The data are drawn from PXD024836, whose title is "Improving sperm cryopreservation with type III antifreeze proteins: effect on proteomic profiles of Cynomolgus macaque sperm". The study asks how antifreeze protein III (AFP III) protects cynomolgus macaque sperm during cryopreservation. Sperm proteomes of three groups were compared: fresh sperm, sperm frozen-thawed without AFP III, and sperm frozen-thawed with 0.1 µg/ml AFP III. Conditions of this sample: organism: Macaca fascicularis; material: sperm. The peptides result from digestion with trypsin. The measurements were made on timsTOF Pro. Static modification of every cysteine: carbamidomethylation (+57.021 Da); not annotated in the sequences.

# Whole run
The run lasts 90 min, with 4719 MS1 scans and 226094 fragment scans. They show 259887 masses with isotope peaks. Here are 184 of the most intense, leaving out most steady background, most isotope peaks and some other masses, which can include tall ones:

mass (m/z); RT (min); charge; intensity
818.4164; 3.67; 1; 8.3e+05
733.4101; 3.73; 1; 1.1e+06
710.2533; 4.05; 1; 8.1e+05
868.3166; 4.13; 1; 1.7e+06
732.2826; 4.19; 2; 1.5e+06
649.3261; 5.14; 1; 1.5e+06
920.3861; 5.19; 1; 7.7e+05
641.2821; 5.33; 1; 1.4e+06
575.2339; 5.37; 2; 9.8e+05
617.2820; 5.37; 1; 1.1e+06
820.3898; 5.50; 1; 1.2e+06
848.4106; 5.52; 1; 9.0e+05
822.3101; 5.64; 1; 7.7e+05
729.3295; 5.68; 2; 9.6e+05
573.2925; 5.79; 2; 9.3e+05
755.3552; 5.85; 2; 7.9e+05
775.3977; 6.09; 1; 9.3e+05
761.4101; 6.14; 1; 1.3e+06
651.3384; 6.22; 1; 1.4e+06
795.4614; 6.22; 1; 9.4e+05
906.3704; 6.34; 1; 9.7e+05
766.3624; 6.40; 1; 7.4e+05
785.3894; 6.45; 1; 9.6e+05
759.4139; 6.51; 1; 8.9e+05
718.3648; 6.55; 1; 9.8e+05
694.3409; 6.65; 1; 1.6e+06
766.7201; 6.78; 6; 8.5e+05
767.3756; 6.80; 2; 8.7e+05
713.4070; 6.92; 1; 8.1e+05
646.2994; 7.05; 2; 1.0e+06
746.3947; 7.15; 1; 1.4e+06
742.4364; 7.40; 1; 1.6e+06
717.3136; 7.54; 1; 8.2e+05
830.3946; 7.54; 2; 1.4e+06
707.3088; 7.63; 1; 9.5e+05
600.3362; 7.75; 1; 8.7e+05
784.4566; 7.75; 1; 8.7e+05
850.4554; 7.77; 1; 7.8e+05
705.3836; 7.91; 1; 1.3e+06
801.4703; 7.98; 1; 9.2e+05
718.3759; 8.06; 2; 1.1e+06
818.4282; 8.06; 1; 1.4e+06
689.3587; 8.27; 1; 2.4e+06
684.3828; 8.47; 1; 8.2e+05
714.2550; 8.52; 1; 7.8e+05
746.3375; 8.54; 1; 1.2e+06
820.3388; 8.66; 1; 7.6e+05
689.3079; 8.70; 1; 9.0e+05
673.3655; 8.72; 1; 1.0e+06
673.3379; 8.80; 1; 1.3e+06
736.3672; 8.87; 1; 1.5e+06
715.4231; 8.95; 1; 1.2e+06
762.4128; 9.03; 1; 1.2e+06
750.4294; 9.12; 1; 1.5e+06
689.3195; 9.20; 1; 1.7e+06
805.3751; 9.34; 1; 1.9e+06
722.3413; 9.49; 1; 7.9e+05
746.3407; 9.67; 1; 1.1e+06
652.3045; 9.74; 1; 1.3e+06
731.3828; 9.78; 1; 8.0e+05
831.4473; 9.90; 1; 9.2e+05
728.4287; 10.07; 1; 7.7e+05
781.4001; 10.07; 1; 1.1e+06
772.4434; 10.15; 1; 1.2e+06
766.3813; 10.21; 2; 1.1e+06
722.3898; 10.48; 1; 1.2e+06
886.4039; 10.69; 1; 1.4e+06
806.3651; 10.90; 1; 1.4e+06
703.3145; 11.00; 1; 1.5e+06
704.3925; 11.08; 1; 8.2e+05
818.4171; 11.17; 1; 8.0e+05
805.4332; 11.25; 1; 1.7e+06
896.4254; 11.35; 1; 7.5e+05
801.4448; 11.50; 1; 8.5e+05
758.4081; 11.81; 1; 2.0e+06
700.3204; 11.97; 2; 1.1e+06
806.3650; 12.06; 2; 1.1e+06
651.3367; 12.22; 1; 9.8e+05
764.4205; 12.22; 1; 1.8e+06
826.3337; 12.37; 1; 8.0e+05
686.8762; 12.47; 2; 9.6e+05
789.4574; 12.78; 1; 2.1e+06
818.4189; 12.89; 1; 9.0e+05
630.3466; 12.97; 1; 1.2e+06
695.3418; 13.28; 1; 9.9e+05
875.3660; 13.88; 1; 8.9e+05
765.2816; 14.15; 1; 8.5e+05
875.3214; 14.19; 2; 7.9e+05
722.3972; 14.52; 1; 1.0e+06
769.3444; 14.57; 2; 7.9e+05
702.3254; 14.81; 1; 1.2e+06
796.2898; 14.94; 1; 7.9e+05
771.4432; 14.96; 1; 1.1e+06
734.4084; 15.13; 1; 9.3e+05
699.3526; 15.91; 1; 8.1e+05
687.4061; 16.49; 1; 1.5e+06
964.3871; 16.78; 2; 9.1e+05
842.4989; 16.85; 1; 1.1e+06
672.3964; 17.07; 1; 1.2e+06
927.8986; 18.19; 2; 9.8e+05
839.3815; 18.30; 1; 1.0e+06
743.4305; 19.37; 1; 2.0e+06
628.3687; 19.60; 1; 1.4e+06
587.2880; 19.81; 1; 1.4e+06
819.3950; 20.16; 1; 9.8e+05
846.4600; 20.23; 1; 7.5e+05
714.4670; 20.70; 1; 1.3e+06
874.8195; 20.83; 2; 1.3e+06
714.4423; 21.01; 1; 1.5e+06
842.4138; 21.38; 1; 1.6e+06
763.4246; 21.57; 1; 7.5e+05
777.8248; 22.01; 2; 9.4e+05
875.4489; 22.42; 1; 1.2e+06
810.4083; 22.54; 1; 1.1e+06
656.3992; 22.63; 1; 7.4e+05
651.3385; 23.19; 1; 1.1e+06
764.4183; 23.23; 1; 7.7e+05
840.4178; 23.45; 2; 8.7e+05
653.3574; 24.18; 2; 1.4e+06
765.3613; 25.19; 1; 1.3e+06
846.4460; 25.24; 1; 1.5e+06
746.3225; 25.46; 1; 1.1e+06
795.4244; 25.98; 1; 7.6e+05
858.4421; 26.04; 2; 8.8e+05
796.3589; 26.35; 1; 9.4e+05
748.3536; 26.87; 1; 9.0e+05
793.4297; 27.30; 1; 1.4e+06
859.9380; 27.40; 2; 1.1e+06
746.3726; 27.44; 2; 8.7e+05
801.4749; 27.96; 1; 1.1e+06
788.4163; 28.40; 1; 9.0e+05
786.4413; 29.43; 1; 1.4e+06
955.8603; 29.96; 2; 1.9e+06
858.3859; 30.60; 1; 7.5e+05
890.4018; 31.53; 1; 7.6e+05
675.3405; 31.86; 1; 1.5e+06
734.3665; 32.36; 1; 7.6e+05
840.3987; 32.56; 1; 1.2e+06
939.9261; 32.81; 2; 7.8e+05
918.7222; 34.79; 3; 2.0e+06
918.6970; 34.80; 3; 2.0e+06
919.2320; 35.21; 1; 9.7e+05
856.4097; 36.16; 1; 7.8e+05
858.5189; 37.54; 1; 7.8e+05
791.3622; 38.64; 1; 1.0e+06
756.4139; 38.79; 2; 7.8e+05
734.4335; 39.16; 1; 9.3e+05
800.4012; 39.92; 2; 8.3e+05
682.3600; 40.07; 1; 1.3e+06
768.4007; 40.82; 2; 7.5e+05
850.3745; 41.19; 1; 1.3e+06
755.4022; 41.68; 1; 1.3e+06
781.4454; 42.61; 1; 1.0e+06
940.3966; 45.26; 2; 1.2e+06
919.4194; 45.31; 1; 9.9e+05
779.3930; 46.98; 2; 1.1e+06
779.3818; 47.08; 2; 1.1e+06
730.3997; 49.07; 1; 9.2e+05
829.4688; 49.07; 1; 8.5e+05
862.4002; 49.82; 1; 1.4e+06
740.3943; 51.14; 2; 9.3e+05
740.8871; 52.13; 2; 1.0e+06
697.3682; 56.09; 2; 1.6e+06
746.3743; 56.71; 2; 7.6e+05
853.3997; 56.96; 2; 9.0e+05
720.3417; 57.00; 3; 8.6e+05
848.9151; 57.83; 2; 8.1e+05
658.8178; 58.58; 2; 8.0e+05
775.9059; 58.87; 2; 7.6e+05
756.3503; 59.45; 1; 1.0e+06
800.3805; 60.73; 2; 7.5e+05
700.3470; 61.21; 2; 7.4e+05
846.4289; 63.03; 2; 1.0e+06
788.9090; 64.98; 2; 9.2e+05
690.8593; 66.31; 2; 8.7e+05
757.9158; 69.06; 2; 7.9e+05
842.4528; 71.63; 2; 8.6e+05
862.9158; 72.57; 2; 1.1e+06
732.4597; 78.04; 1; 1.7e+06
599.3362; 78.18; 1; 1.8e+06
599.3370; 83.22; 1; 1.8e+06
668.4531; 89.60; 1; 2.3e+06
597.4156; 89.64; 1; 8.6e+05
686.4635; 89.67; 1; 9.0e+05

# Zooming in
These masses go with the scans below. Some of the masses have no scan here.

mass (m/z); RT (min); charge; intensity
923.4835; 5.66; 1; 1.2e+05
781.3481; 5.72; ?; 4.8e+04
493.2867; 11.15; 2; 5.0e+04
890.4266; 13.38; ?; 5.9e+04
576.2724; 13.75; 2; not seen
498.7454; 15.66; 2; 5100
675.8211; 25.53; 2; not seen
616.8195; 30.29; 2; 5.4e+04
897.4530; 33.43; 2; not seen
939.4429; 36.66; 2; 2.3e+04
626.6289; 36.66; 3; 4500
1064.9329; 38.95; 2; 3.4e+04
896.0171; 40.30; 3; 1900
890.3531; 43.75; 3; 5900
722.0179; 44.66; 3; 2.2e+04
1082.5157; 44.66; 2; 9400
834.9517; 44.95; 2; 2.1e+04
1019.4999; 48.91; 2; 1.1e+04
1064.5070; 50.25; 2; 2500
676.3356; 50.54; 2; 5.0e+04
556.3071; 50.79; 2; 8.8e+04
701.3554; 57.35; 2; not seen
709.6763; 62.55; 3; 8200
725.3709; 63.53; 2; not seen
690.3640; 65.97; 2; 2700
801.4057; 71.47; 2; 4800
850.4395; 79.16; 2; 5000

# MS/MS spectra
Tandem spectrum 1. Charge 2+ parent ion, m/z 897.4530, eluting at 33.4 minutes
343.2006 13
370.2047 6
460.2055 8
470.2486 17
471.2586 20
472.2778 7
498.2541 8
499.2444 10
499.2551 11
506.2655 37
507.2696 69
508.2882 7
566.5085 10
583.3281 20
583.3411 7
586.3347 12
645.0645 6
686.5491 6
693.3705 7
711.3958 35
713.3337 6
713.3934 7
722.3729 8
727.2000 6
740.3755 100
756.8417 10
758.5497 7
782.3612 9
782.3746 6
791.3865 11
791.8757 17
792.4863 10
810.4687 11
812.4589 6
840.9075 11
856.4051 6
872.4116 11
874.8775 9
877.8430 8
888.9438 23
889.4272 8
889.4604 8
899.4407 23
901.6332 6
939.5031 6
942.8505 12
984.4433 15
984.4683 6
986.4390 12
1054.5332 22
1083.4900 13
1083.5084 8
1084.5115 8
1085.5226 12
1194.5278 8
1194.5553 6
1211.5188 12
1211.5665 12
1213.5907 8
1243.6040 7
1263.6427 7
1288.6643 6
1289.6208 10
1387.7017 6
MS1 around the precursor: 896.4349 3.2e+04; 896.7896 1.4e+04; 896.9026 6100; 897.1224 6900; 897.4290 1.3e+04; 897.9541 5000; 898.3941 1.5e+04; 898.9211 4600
Candidates:
#1 LVEQLQVEDPHPSFR, very high, 99%
Annotation: 370.2047 internal-QLQ, 470.2486 b4, 499.2444 internal-EQLQ, 506.2655 y4, 583.3411 b5, 711.3958 b6, 722.3729 y6-H2O, 740.3755 y6, 782.3746 y13-H2O^2+, 791.3865 y13^2+, 810.4687 b7, 840.9075 y14^2+, 888.9438 p-NH3^2+, 939.5031 b8, 984.4433 y8, 1054.5332 b9, 1083.5084 y9, 1084.5115 y9 isotope, 1194.5553 y10-NH3, 1211.5665 y10

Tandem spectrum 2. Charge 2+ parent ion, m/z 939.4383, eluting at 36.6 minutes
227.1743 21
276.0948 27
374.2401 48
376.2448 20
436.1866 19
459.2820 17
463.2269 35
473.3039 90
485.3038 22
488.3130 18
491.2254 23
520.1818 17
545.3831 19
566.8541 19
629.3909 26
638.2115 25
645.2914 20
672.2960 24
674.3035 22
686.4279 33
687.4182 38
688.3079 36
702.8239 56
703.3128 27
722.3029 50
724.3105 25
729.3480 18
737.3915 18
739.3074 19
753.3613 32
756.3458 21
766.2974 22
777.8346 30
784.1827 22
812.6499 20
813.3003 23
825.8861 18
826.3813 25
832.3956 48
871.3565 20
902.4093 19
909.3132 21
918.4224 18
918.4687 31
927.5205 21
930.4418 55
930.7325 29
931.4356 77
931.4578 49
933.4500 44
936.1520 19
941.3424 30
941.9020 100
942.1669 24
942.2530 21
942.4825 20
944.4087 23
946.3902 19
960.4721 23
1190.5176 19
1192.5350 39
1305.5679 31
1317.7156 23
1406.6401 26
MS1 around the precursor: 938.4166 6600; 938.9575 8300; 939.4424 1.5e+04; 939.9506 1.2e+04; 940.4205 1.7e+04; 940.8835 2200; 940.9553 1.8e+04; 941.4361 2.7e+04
Candidates: not identified

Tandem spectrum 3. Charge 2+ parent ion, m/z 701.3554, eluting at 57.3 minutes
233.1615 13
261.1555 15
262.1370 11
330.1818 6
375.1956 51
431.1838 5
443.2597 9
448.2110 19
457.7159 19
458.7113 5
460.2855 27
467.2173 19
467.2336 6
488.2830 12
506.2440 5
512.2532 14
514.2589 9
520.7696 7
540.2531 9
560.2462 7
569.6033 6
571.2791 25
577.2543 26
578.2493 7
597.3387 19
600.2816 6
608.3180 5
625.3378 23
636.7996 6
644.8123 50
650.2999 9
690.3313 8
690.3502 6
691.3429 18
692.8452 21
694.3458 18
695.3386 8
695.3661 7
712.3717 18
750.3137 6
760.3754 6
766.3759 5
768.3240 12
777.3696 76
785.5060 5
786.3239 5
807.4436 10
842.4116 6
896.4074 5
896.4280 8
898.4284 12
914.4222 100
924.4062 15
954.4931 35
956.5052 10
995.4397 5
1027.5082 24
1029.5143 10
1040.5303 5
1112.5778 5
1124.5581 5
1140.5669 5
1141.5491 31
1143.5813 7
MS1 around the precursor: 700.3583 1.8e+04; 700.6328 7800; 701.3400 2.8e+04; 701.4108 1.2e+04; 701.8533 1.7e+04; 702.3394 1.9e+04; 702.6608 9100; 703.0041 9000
Candidates:
#1 LFNIHSLEWDK, very high, 99%
Annotation: 233.1615 a2, 261.1555 b2, 262.1370 y2, 375.1956 b3, 431.1838 y3-NH3, 448.2110 y3, 457.7159 y7^2+, 460.2855 a4, 467.2173 internal-HSLE, 488.2830 b4, 512.2532 internal-FNIH, 514.2589 y8^2+, 571.2791 y9^2+, 577.2543 y4, 608.3180 b5-NH3, 625.3378 b5, 644.8123 y10^2+, 690.3313 y5, 692.8452 p-NH3^2+, 695.3386 b6-NH3, 712.3717 b6, 777.3696 y6, 807.4436 b7-H2O, 896.4074 y7-H2O, 914.4222 y7, 954.4931 b8, 1027.5082 y8, 1112.5778 a9, 1140.5669 b9, 1141.5491 y9

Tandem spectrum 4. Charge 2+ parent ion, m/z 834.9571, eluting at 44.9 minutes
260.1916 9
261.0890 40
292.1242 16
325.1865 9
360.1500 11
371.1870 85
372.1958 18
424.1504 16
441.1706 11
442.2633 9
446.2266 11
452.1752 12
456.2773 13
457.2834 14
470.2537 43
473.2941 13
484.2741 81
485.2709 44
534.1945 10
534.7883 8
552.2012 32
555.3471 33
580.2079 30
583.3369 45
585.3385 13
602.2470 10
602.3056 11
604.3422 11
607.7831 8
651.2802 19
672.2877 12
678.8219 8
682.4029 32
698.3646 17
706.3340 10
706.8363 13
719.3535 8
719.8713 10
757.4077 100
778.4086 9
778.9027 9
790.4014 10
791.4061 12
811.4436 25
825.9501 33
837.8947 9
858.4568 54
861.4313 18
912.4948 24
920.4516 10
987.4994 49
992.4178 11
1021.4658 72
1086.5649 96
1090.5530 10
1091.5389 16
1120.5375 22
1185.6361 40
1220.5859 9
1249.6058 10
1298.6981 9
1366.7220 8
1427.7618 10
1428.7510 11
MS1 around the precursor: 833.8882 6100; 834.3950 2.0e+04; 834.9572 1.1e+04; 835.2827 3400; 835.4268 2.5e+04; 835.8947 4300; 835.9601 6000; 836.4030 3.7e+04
Candidates:
#1 IQEIVVETPTLAAER, very high, 99%
Annotation: 371.1870 b3, 446.2266 y4, 456.2773 a4, 470.2537 internal-QEIV, 484.2741 b4, 534.7883 y10-H2O^2+, 555.3471 a5, 583.3369 b5, 682.4029 b6, 757.4077 y7, 778.4086 y14^2+, 811.4436 b7, 825.9501 p-H2O^2+, 858.4568 y8, 912.4948 b8, 987.4994 y9, 1086.5649 y10, 1185.6361 y11, 1298.6981 y12, 1427.7618 y13

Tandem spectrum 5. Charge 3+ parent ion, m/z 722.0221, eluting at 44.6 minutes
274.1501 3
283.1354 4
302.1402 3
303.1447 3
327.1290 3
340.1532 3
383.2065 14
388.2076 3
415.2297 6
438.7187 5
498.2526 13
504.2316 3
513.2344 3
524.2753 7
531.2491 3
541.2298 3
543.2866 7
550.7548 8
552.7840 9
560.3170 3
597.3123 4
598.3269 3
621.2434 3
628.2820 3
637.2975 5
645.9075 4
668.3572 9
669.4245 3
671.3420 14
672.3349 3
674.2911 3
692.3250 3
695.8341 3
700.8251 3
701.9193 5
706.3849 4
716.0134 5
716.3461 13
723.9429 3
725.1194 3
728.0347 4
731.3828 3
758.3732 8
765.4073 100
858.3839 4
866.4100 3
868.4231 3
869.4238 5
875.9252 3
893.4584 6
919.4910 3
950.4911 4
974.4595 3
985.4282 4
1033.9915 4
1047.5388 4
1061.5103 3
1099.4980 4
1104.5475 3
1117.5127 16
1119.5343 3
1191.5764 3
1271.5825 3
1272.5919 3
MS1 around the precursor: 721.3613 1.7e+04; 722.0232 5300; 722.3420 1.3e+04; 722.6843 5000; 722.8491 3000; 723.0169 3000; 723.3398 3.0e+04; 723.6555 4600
Candidates:
#1 PGFLQQSQSSGPGQPAVWHR, very high, 99%
Annotation: 274.1501 a3, 283.1354 internal-PGQ, 383.2065 y6^2+, 415.2297 b4, 438.7187 y7-NH3^2+, 498.2526 y3, 524.2753 y9^2+, 543.2866 b5, 552.7840 y10^2+, 597.3123 y4, 668.3572 y5, 671.3420 b6, 716.0134 p-H2O^3+, 716.3461 p-NH3^3+, 758.3732 b7, 765.4073 y6, 866.4100 y16-H2O^2+, 868.4231 b8-H2O, 893.4584 y7, 950.4911 y8, 1033.9915 y19^2+, 1047.5388 y9, 1099.4980 b11-H2O, 1104.5475 y10, 1117.5127 b11, 1191.5764 y11, 1271.5825 b13, 1272.5919 b13 isotope

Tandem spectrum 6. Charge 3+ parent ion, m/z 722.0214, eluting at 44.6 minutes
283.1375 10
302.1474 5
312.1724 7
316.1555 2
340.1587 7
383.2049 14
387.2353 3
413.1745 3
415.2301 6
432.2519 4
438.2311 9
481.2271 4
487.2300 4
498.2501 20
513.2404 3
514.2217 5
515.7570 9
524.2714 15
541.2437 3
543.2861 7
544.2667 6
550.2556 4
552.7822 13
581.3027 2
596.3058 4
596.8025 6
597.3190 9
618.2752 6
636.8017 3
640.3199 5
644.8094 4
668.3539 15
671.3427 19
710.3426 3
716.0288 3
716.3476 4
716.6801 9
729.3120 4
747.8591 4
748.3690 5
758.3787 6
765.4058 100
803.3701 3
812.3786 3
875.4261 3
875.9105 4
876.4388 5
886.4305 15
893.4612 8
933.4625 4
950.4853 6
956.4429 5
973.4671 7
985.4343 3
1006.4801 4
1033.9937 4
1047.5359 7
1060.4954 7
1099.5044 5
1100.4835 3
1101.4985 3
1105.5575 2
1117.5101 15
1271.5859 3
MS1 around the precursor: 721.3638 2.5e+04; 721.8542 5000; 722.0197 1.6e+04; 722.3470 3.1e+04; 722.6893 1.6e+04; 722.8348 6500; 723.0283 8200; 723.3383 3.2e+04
The same precursor as scan 5 and at about the same time. The peaks in common include that scan's y6, y6^2+, y7, y8, y9, y9^2+, y10^2+ and y19^2+.
Candidates:
#1 PGFLQQSQSSGPGQPAVWHR, very high, 99%
Annotation: 283.1375 internal-PGQ, 302.1474 b3, 312.1724 y2, 340.1587 internal-GPGQ, 383.2049 y6^2+, 387.2353 a4, 415.2301 b4, 481.2271 y3-NH3, 498.2501 y3, 515.7570 y9-NH3^2+, 524.2714 y9^2+, 543.2861 b5, 544.2667 y10-NH3^2+, 552.7822 y10^2+, 596.3058 y11^2+, 596.8025 y11^2+ isotope, 597.3190 y4, 668.3539 y5, 671.3427 b6, 716.3476 p-NH3^3+, 716.6801 p-NH3^3+ isotope, 748.3690 y6-NH3, 758.3787 b7, 765.4058 y6, 875.4261 y16^2+, 876.4388 y7-NH3, 886.4305 b8, 893.4612 y7, 933.4625 y8-NH3, 950.4853 y8, 956.4429 b9-NH3, 973.4671 b9, 1033.9937 y19^2+, 1047.5359 y9, 1060.4954 b10, 1099.5044 b11-H2O, 1100.4835 b11-NH3, 1117.5101 b11, 1271.5859 b13

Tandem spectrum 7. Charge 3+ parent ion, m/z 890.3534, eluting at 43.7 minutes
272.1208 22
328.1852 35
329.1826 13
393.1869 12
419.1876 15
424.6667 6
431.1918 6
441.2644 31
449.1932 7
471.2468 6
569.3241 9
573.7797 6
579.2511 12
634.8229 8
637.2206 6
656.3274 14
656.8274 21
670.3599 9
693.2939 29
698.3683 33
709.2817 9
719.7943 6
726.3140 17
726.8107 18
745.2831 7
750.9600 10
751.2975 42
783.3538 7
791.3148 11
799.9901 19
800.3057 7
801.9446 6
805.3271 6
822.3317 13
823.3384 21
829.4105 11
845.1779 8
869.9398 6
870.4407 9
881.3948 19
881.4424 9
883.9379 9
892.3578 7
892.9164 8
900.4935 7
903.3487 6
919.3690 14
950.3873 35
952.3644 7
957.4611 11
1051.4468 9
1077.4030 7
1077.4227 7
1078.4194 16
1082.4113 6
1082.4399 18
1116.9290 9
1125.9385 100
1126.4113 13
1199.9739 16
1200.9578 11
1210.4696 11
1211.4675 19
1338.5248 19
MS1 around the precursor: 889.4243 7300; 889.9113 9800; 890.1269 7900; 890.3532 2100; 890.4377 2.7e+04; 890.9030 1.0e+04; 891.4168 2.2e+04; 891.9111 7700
Candidates:
#1 GDVFPSYTCTCLEGYAGSHCEMK, high, 90%
Annotation: 272.1208 b3, 419.1876 b4, 424.6667 y7^2+, 791.3148 y6, 919.3690 y8, 952.3644 y16^2+, 1077.4227 y18^2+, 1082.4399 y9, 1116.9290 y19-H2O^2+, 1125.9385 y19^2+

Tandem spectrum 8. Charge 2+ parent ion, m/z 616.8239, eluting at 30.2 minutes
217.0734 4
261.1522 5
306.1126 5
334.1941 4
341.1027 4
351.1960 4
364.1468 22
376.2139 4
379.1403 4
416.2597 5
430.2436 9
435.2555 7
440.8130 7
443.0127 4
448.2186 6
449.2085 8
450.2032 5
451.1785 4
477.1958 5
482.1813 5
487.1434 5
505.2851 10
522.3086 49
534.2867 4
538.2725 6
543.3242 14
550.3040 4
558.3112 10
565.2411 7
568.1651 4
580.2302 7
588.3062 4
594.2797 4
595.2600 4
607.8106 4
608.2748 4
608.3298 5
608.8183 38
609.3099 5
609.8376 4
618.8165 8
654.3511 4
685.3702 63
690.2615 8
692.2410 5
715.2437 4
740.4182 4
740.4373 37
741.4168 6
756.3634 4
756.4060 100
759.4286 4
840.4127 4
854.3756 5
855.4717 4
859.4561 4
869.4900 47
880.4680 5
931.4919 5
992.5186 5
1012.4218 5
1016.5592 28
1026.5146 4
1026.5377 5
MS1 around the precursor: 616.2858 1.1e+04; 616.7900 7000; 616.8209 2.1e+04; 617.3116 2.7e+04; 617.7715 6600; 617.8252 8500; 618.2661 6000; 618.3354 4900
Candidates:
#1 SEFIAYPHLR, high, 90%
Annotation: 364.1468 b3, 505.2851 y4-NH3, 522.3086 y4, 607.8106 p-H2O^2+, 685.3702 y5, 756.4060 y6, 869.4900 y7, 1016.5592 y8

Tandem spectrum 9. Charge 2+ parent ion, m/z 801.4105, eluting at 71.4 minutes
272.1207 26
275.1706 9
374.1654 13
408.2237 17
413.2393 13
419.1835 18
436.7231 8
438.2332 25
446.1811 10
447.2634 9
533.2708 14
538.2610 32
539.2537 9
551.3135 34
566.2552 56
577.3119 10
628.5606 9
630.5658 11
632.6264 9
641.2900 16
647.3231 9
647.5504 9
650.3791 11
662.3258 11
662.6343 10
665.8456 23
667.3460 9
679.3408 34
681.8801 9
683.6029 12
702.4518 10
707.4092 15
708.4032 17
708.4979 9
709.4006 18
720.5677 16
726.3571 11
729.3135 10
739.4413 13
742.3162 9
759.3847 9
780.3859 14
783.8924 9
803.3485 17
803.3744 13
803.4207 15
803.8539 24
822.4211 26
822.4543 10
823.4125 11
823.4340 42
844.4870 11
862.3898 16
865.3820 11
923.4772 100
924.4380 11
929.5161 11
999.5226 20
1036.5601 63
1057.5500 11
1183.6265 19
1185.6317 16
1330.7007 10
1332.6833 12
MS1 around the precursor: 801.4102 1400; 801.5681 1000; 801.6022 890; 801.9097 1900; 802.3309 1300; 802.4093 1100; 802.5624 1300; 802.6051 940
Candidates:
#1 DGVFFLTN[Deamidated]GVLYQK, very high, 99%
Annotation: 272.1207 b3, 275.1706 y2, 408.2237 internal-FFL, 419.1835 b4, 438.2332 y3, 538.2610 a5, 551.3135 y4, 566.2552 b5, 650.3791 y5, 665.8456 y11^2+, 679.3408 b6, 707.4092 y6, 780.3859 b7, 822.4211 y7, 923.4772 y8, 1036.5601 y9, 1183.6265 y10, 1330.7007 y11

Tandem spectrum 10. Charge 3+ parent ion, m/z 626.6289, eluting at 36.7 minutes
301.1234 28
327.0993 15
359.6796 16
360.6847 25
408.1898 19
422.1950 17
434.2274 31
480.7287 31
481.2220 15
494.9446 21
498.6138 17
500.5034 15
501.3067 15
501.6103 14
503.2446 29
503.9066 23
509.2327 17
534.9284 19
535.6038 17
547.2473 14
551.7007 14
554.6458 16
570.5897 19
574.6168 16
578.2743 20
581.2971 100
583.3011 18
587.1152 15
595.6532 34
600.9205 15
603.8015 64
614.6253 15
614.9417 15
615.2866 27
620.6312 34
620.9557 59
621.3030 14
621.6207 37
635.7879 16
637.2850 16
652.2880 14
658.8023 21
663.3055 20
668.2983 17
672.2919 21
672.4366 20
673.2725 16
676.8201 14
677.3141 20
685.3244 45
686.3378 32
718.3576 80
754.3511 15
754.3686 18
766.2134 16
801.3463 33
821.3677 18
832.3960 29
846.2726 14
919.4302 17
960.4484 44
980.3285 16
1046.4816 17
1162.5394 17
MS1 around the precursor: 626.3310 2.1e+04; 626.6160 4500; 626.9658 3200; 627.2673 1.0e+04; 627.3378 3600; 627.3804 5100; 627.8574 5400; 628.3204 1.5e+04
Candidates:
#1 EELHYFVQNHFTSAR, very high, 99%
Annotation: 301.1234 internal-HY, 359.6796 y6^2+, 408.1898 y7-NH3^2+, 434.2274 y4, 480.7287 y8^2+, 509.2327 b4, 581.2971 y5, 603.8015 y10^2+, 620.6312 p-H2O^3+, 620.9557 p-NH3^3+, 672.2919 b5, 676.8201 y11-NH3^2+, 685.3244 y11^2+, 718.3576 y6, 801.3463 b6-H2O, 832.3960 y7, 960.4484 y8, 1046.4816 b8

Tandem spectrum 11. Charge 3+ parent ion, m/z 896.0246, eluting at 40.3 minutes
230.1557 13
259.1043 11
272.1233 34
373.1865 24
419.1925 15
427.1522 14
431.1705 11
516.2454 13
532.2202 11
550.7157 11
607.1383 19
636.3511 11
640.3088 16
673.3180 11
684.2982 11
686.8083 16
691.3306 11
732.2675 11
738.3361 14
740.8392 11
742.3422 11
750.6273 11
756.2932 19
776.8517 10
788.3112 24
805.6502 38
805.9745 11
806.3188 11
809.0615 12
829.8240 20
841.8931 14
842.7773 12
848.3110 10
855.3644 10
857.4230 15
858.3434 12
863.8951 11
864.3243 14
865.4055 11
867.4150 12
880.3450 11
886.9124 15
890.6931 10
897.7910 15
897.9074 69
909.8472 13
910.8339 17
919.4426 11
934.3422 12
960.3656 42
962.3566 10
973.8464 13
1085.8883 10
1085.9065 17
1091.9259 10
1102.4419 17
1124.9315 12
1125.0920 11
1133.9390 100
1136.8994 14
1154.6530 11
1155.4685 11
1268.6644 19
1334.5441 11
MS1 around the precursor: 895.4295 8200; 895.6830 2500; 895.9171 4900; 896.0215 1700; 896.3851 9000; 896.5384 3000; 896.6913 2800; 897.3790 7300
Candidates:
#1 GDVFPSYTCTCLEGYAGSHCEM[Oxidation]K selected as M+1, high, 90%
Annotation: 272.1233 b3, 419.1925 b4, 516.2454 b5, 829.8240 y14^2+, 864.3243 y7, 909.8472 y15^2+, 960.3656 y16^2+, 1124.9315 y19-H2O^2+, 1133.9390 y19^2+, 1155.4685 y10

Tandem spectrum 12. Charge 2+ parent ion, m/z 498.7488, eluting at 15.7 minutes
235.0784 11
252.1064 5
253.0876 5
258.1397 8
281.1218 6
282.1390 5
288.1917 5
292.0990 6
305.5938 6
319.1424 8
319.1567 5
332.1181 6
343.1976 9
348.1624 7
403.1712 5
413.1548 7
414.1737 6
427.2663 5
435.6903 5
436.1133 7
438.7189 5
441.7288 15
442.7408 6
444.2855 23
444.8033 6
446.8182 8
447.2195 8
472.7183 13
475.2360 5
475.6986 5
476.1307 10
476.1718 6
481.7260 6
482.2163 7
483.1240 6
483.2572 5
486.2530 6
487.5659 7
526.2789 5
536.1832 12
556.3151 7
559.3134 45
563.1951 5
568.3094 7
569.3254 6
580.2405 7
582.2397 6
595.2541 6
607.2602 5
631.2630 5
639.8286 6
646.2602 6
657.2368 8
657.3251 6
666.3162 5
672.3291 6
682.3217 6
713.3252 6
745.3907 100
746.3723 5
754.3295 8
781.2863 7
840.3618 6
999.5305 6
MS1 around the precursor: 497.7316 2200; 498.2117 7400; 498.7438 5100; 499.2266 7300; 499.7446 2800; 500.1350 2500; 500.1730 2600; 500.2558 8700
Candidates:
#1 NHWDGVIR, very high, 99%
Annotation: 235.0784 b2-NH3, 252.1064 b2, 427.2663 y4-NH3, 441.7288 y7^2+, 444.2855 y4, 536.1832 b4-NH3, 559.3134 y5, 745.3907 y6

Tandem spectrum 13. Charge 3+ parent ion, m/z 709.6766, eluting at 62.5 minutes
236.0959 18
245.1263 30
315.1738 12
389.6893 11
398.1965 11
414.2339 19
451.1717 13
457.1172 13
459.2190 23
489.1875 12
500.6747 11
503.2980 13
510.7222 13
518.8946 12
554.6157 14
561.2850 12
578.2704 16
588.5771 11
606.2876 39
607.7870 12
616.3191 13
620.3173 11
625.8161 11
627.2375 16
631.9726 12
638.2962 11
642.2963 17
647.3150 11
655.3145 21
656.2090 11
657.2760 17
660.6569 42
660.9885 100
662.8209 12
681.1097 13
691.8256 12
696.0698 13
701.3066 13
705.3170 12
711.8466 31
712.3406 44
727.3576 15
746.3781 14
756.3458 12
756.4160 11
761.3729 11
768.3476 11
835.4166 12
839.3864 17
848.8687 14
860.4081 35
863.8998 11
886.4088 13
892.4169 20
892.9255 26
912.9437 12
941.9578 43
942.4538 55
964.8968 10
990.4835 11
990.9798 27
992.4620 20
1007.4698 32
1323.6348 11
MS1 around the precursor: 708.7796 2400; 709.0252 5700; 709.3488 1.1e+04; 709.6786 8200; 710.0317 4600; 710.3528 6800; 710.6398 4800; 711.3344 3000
Candidates:
#1 FPVDFVTADKFDENAQVGK, very high, 99%
Annotation: 245.1263 b2, 414.2339 y4-NH3, 459.2190 b4, 606.2876 b5, 660.6569 y18^3+, 691.8256 b12^2+, 711.8466 y13^2+, 727.3576 y7-H2O, 756.3458 b13^2+, 761.3729 y14^2+, 860.4081 y8, 892.4169 y16^2+, 892.9255 y16^2+ isotope, 941.9578 y17^2+, 942.4538 y17^2+ isotope, 990.4835 y18^2+, 990.9798 b18^2+, 992.4620 b9, 1007.4698 y9

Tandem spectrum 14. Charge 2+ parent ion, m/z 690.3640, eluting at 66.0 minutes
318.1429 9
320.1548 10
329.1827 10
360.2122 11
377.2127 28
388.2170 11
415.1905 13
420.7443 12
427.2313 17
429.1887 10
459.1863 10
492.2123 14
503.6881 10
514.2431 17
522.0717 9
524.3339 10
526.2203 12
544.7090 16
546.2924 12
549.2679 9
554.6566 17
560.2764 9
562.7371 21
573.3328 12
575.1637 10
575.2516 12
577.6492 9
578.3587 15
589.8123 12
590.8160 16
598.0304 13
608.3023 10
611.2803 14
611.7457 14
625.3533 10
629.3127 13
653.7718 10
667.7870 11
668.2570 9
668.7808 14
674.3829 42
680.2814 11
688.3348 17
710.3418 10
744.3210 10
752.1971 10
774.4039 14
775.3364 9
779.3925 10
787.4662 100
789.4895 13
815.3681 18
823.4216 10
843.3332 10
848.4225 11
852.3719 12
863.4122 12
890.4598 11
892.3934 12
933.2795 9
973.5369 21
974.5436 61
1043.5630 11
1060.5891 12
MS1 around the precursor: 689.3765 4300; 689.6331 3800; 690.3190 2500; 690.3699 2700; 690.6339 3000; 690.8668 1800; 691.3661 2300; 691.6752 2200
Candidates:
#1 ATFSWLTPVMVK, high, 85%
Annotation: 320.1548 b3, 329.1827 y6-NH3^2+, 377.2127 y3, 427.2313 internal-PVMV, 573.3328 y5, 575.2516 b5-H2O, 674.3829 y6, 688.3348 b6-H2O, 787.4662 y7, 973.5369 y8, 1043.5630 y9-NH3, 1060.5891 y9

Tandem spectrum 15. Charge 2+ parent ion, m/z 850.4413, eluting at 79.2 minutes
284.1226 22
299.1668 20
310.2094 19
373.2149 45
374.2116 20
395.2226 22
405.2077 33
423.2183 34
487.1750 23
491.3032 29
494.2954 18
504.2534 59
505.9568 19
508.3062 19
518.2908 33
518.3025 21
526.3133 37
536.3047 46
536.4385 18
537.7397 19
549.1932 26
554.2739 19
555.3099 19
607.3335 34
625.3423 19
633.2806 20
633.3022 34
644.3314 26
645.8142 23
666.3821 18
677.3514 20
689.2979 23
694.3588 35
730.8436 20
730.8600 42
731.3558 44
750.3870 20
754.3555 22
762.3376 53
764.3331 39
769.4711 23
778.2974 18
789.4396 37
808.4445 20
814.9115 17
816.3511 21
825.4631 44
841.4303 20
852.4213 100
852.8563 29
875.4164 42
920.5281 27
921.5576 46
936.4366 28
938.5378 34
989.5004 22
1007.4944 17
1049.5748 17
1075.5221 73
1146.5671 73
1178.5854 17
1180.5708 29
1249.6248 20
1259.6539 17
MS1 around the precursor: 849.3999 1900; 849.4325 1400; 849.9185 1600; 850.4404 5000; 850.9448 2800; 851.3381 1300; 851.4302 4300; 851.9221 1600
Candidates:
#1 EPLTLASLLEEMPTR, very high, 99%
Annotation: 373.2149 y3, 423.2183 b4-H2O, 504.2534 y4, 536.3047 b5-H2O, 607.3335 b6-H2O, 625.3423 b6, 633.3022 y5, 694.3588 b7-H2O, 762.3376 y6, 825.4631 b8, 841.4303 p-H2O^2+, 875.4164 y7, 920.5281 b9-H2O, 938.5378 b9, 1049.5748 b10-H2O, 1075.5221 y9, 1146.5671 y10, 1259.6539 y11

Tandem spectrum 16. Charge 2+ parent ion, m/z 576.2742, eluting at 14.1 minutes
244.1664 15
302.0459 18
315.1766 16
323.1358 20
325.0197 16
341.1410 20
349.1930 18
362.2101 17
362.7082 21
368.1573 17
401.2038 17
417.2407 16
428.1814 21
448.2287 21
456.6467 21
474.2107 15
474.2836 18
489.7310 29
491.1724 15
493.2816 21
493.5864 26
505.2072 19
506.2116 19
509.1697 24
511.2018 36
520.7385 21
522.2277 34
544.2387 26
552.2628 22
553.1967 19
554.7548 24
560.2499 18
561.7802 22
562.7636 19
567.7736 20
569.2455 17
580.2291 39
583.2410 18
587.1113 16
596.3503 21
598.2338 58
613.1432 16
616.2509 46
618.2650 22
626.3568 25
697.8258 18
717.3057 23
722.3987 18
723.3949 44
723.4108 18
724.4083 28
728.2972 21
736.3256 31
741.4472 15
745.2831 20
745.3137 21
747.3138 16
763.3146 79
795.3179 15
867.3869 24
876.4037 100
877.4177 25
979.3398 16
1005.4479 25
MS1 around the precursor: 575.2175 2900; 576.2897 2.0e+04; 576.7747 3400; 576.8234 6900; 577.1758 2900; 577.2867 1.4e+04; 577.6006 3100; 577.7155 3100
Candidates: not identified

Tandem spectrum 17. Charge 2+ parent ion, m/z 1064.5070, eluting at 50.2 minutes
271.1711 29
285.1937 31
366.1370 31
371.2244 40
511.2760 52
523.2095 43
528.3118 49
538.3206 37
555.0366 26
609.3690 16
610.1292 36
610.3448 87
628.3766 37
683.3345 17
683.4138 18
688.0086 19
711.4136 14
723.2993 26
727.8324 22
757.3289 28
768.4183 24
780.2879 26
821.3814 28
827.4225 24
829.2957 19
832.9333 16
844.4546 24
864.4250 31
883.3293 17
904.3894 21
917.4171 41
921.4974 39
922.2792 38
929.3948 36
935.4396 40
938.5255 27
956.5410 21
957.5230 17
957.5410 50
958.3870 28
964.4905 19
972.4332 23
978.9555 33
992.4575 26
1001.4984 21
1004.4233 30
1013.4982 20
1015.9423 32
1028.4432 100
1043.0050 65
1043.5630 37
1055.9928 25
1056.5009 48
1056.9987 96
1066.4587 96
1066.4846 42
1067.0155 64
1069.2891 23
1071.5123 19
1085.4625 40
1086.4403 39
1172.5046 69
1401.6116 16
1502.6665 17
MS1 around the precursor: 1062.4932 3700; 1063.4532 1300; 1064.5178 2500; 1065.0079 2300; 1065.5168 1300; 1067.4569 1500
Candidates:
#1 ATAIK[Carbamyl]VTDISGGCGAMYEIK, very low, 35%
Annotation: 371.2244 y3-H2O, 511.2760 b5-NH3, 528.3118 b5, 609.3690 b6-H2O, 610.3448 b6-NH3, 683.3345 y5, 938.5255 b9-H2O, 956.5410 b9, 1028.4432 y9, 1043.5630 b10, 1055.9928 p-NH3^2+, 1056.5009 p-NH3^2+ isotope, 1056.9987 p-NH3^2+ 2nd isotope, 1085.4625 y10, 1172.5046 y11

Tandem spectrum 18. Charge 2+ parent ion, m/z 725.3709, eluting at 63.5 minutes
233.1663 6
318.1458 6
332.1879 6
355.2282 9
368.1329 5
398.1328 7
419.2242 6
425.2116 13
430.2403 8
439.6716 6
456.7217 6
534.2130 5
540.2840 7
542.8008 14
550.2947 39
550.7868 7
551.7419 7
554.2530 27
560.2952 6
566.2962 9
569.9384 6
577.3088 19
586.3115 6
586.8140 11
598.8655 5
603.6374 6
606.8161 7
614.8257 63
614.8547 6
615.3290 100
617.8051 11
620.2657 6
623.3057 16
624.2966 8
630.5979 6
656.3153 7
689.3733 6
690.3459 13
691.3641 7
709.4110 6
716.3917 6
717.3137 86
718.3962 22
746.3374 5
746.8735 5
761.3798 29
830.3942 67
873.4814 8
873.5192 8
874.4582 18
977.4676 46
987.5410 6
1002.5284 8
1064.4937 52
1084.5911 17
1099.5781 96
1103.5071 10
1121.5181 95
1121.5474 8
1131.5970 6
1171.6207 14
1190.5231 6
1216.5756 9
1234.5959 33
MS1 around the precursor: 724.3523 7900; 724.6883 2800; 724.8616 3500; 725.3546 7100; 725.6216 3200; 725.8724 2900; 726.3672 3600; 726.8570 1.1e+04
Candidates:
#1 FMSPLLAPDSMLK, high, 90%
Annotation: 542.8008 y10^2+, 577.3088 y11-H2O^2+, 586.3115 y11^2+, 690.3459 y6, 761.3798 y7, 874.4582 y8, 987.5410 y9, 1084.5911 y10, 1171.6207 y11

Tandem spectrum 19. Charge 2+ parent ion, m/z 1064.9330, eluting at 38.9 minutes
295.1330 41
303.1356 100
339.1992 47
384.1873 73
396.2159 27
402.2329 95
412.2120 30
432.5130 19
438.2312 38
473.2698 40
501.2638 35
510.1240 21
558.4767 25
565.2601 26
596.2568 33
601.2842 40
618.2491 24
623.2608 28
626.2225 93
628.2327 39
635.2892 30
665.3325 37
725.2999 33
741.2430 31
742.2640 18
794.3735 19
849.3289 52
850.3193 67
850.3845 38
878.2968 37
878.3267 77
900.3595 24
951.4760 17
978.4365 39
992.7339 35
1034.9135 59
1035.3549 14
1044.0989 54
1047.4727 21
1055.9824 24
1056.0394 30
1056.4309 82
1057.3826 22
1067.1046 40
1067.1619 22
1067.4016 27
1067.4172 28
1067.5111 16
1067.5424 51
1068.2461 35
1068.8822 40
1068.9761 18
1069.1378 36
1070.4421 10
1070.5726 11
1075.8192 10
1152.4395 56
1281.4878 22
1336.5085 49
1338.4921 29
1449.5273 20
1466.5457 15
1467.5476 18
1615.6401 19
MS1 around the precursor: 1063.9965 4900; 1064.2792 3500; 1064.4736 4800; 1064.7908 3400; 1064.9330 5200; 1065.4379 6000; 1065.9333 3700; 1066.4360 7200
Candidates:
#1 GSSVVAYEGQSWHDYCFH, low, 60%
Annotation: 412.2120 b5-H2O, 473.2698 a6, 501.2638 b6, 626.2225 y4, 850.3193 y13^2+, 850.3845 b9, 878.3267 y6, 978.4365 b10, 1047.4727 b11-H2O, 1056.4309 p-NH3^2+, 1336.5085 y10

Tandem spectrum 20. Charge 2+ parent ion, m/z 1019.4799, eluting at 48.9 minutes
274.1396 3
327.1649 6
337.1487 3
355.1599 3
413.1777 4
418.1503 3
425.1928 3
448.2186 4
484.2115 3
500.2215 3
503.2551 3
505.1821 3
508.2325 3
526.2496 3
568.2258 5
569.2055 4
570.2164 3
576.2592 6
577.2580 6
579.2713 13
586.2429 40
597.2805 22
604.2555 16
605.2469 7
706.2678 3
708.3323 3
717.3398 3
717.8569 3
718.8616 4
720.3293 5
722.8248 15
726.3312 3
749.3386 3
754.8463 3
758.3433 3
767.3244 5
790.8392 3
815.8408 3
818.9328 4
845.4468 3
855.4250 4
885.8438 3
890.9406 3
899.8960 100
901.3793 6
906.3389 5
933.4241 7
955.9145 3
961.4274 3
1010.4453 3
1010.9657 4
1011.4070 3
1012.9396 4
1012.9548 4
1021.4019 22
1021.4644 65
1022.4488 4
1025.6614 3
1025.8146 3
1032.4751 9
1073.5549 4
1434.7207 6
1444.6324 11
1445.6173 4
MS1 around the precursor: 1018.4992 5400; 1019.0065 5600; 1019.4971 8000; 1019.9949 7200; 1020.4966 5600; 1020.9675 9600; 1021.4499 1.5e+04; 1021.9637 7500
Candidates:
#1 GSDASSVPYTLDQGTMALPK, high, 90%
Annotation: 418.1503 b5, 505.1821 b6, 576.2592 a7, 586.2429 b7-H2O, 604.2555 b7, 717.8569 y13^2+, 845.4468 y8, 1010.9657 p-NH3^2+, 1073.5549 y10, 1434.7207 y13

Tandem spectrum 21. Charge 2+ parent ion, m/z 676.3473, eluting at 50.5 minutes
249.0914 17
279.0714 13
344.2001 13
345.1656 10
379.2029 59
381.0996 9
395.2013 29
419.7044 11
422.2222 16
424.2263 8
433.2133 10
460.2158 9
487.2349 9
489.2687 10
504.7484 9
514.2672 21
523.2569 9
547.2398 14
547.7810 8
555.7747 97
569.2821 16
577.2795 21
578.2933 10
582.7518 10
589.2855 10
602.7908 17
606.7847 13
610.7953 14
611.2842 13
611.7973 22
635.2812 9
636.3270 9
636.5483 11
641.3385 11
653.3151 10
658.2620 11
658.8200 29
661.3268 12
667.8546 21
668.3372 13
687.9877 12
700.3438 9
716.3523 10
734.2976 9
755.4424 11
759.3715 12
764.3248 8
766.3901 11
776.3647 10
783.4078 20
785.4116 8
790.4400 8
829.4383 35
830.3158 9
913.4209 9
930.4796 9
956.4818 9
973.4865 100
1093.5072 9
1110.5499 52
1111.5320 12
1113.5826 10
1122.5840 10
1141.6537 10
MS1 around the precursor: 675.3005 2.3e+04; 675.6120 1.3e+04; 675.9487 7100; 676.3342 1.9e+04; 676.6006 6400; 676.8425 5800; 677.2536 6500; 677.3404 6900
Candidates:
#1 LQHGSLFFSTSK, very high, 99%
Annotation: 379.2029 b3, 395.2013 internal-HGSL, 422.2222 y4, 523.2569 b5, 555.7747 y10^2+, 569.2821 y5, 610.7953 y11-H2O^2+, 611.2842 y11-NH3^2+, 716.3523 y6, 766.3901 b7-NH3, 783.4078 b7, 829.4383 y7, 930.4796 b8, 956.4818 y9-NH3, 973.4865 y9, 1093.5072 y10-NH3, 1110.5499 y10

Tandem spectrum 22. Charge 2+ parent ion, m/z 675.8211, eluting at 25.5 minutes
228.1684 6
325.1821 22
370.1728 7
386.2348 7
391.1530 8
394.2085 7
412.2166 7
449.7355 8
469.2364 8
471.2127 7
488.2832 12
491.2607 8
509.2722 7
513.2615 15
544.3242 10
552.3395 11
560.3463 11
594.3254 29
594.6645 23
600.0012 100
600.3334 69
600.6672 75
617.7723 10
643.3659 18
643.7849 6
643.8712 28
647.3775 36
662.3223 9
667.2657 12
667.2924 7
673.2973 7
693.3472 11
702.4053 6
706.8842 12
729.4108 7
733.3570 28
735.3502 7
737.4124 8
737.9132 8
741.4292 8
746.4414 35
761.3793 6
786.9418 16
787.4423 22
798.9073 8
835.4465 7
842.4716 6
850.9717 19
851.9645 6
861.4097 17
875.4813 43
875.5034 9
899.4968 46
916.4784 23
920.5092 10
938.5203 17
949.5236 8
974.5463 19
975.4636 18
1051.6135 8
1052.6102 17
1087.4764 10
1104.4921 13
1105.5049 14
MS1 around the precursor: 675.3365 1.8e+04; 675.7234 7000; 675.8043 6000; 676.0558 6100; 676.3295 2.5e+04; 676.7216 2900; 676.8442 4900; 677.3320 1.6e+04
Candidates:
#1 VFENQANMLER, high, 90%
Annotation: 617.7723 y10-NH3^2+, 662.3223 y5, 667.2924 p-NH3^2+, 733.3570 y6, 861.4097 y7, 975.4636 y8, 1087.4764 y9-NH3, 1104.4921 y9, 1105.5049 y9 isotope
Likely co-fragmented peptide: KVPQVSTPTLVEVSRSLGK (3+), giving 228.1684 b2, 552.3395 b5, 560.3463 y5, 647.3775 y6, 746.4414 y7, 875.4813 y8, 938.5203 b9, 974.5463 y9

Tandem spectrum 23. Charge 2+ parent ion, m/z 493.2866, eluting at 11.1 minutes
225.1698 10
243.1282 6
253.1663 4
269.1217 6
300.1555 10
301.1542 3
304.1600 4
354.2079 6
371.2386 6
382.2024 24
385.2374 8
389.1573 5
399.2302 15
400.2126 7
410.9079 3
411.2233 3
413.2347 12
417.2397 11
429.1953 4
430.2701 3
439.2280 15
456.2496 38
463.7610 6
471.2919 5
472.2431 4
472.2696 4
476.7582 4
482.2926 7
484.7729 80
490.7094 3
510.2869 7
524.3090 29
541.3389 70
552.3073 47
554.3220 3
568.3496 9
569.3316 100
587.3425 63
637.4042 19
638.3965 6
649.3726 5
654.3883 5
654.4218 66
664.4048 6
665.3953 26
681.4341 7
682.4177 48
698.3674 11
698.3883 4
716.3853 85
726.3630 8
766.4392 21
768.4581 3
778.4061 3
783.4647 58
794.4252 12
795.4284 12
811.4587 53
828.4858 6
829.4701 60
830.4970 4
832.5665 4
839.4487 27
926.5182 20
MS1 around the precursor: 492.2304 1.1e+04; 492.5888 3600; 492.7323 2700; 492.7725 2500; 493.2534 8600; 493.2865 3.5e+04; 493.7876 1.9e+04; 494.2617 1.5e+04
Candidates:
#1 RIEGLIER, high, 95%
Annotation: 253.1663 b2-NH3, 304.1600 y2, 371.2386 a3, 382.2024 b3-NH3, 399.2302 b3, 400.2126 y3-NH3, 413.2347 internal-IEGL, 417.2397 y3, 439.2280 b4-NH3, 456.2496 b4, 484.7729 p-NH3^2+, 541.3389 a5, 552.3073 b5-NH3, 569.3316 b5, 587.3425 y5, 654.4218 a6, 664.4048 b6-H2O, 665.3953 b6-NH3, 682.4177 b6, 698.3674 y6-H2O, 716.3853 y6, 783.4647 a7, 794.4252 b7-NH3, 795.4284 b7-NH3 isotope, 811.4587 b7, 829.4701 y7

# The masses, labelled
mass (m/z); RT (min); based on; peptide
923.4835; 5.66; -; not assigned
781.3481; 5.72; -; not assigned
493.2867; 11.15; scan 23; RIEGLIER
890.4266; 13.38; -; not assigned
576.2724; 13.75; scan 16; not assigned
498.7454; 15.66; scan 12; NHWDGVIR
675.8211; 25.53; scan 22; VFENQANMLER
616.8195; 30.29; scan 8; SEFIAYPHLR
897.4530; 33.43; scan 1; LVEQLQVEDPHPSFR
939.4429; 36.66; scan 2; not assigned
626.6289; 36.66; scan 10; EELHYFVQNHFTSAR
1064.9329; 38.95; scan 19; GSSVVAYEGQSWHDYCFH (uncertain)
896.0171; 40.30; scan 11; GDVFPSYTCTCLEGYAGSHCEM[Oxidation]K selected as M+1
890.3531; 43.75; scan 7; GDVFPSYTCTCLEGYAGSHCEMK
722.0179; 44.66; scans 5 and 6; PGFLQQSQSSGPGQPAVWHR
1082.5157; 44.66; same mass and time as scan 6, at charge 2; PGFLQQSQSSGPGQPAVWHR
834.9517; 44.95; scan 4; IQEIVVETPTLAAER
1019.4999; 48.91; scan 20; GSDASSVPYTLDQGTMALPK
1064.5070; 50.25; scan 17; ATAIK[Carbamyl]VTDISGGCGAMYEIK (only a guess)
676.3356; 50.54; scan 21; LQHGSLFFSTSK
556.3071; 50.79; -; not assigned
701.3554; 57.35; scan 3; LFNIHSLEWDK
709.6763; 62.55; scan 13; FPVDFVTADKFDENAQVGK
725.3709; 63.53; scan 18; FMSPLLAPDSMLK
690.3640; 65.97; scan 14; ATFSWLTPVMVK
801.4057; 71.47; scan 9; DGVFFLTN[Deamidated]GVLYQK
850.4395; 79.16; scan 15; EPLTLASLLEEMPTR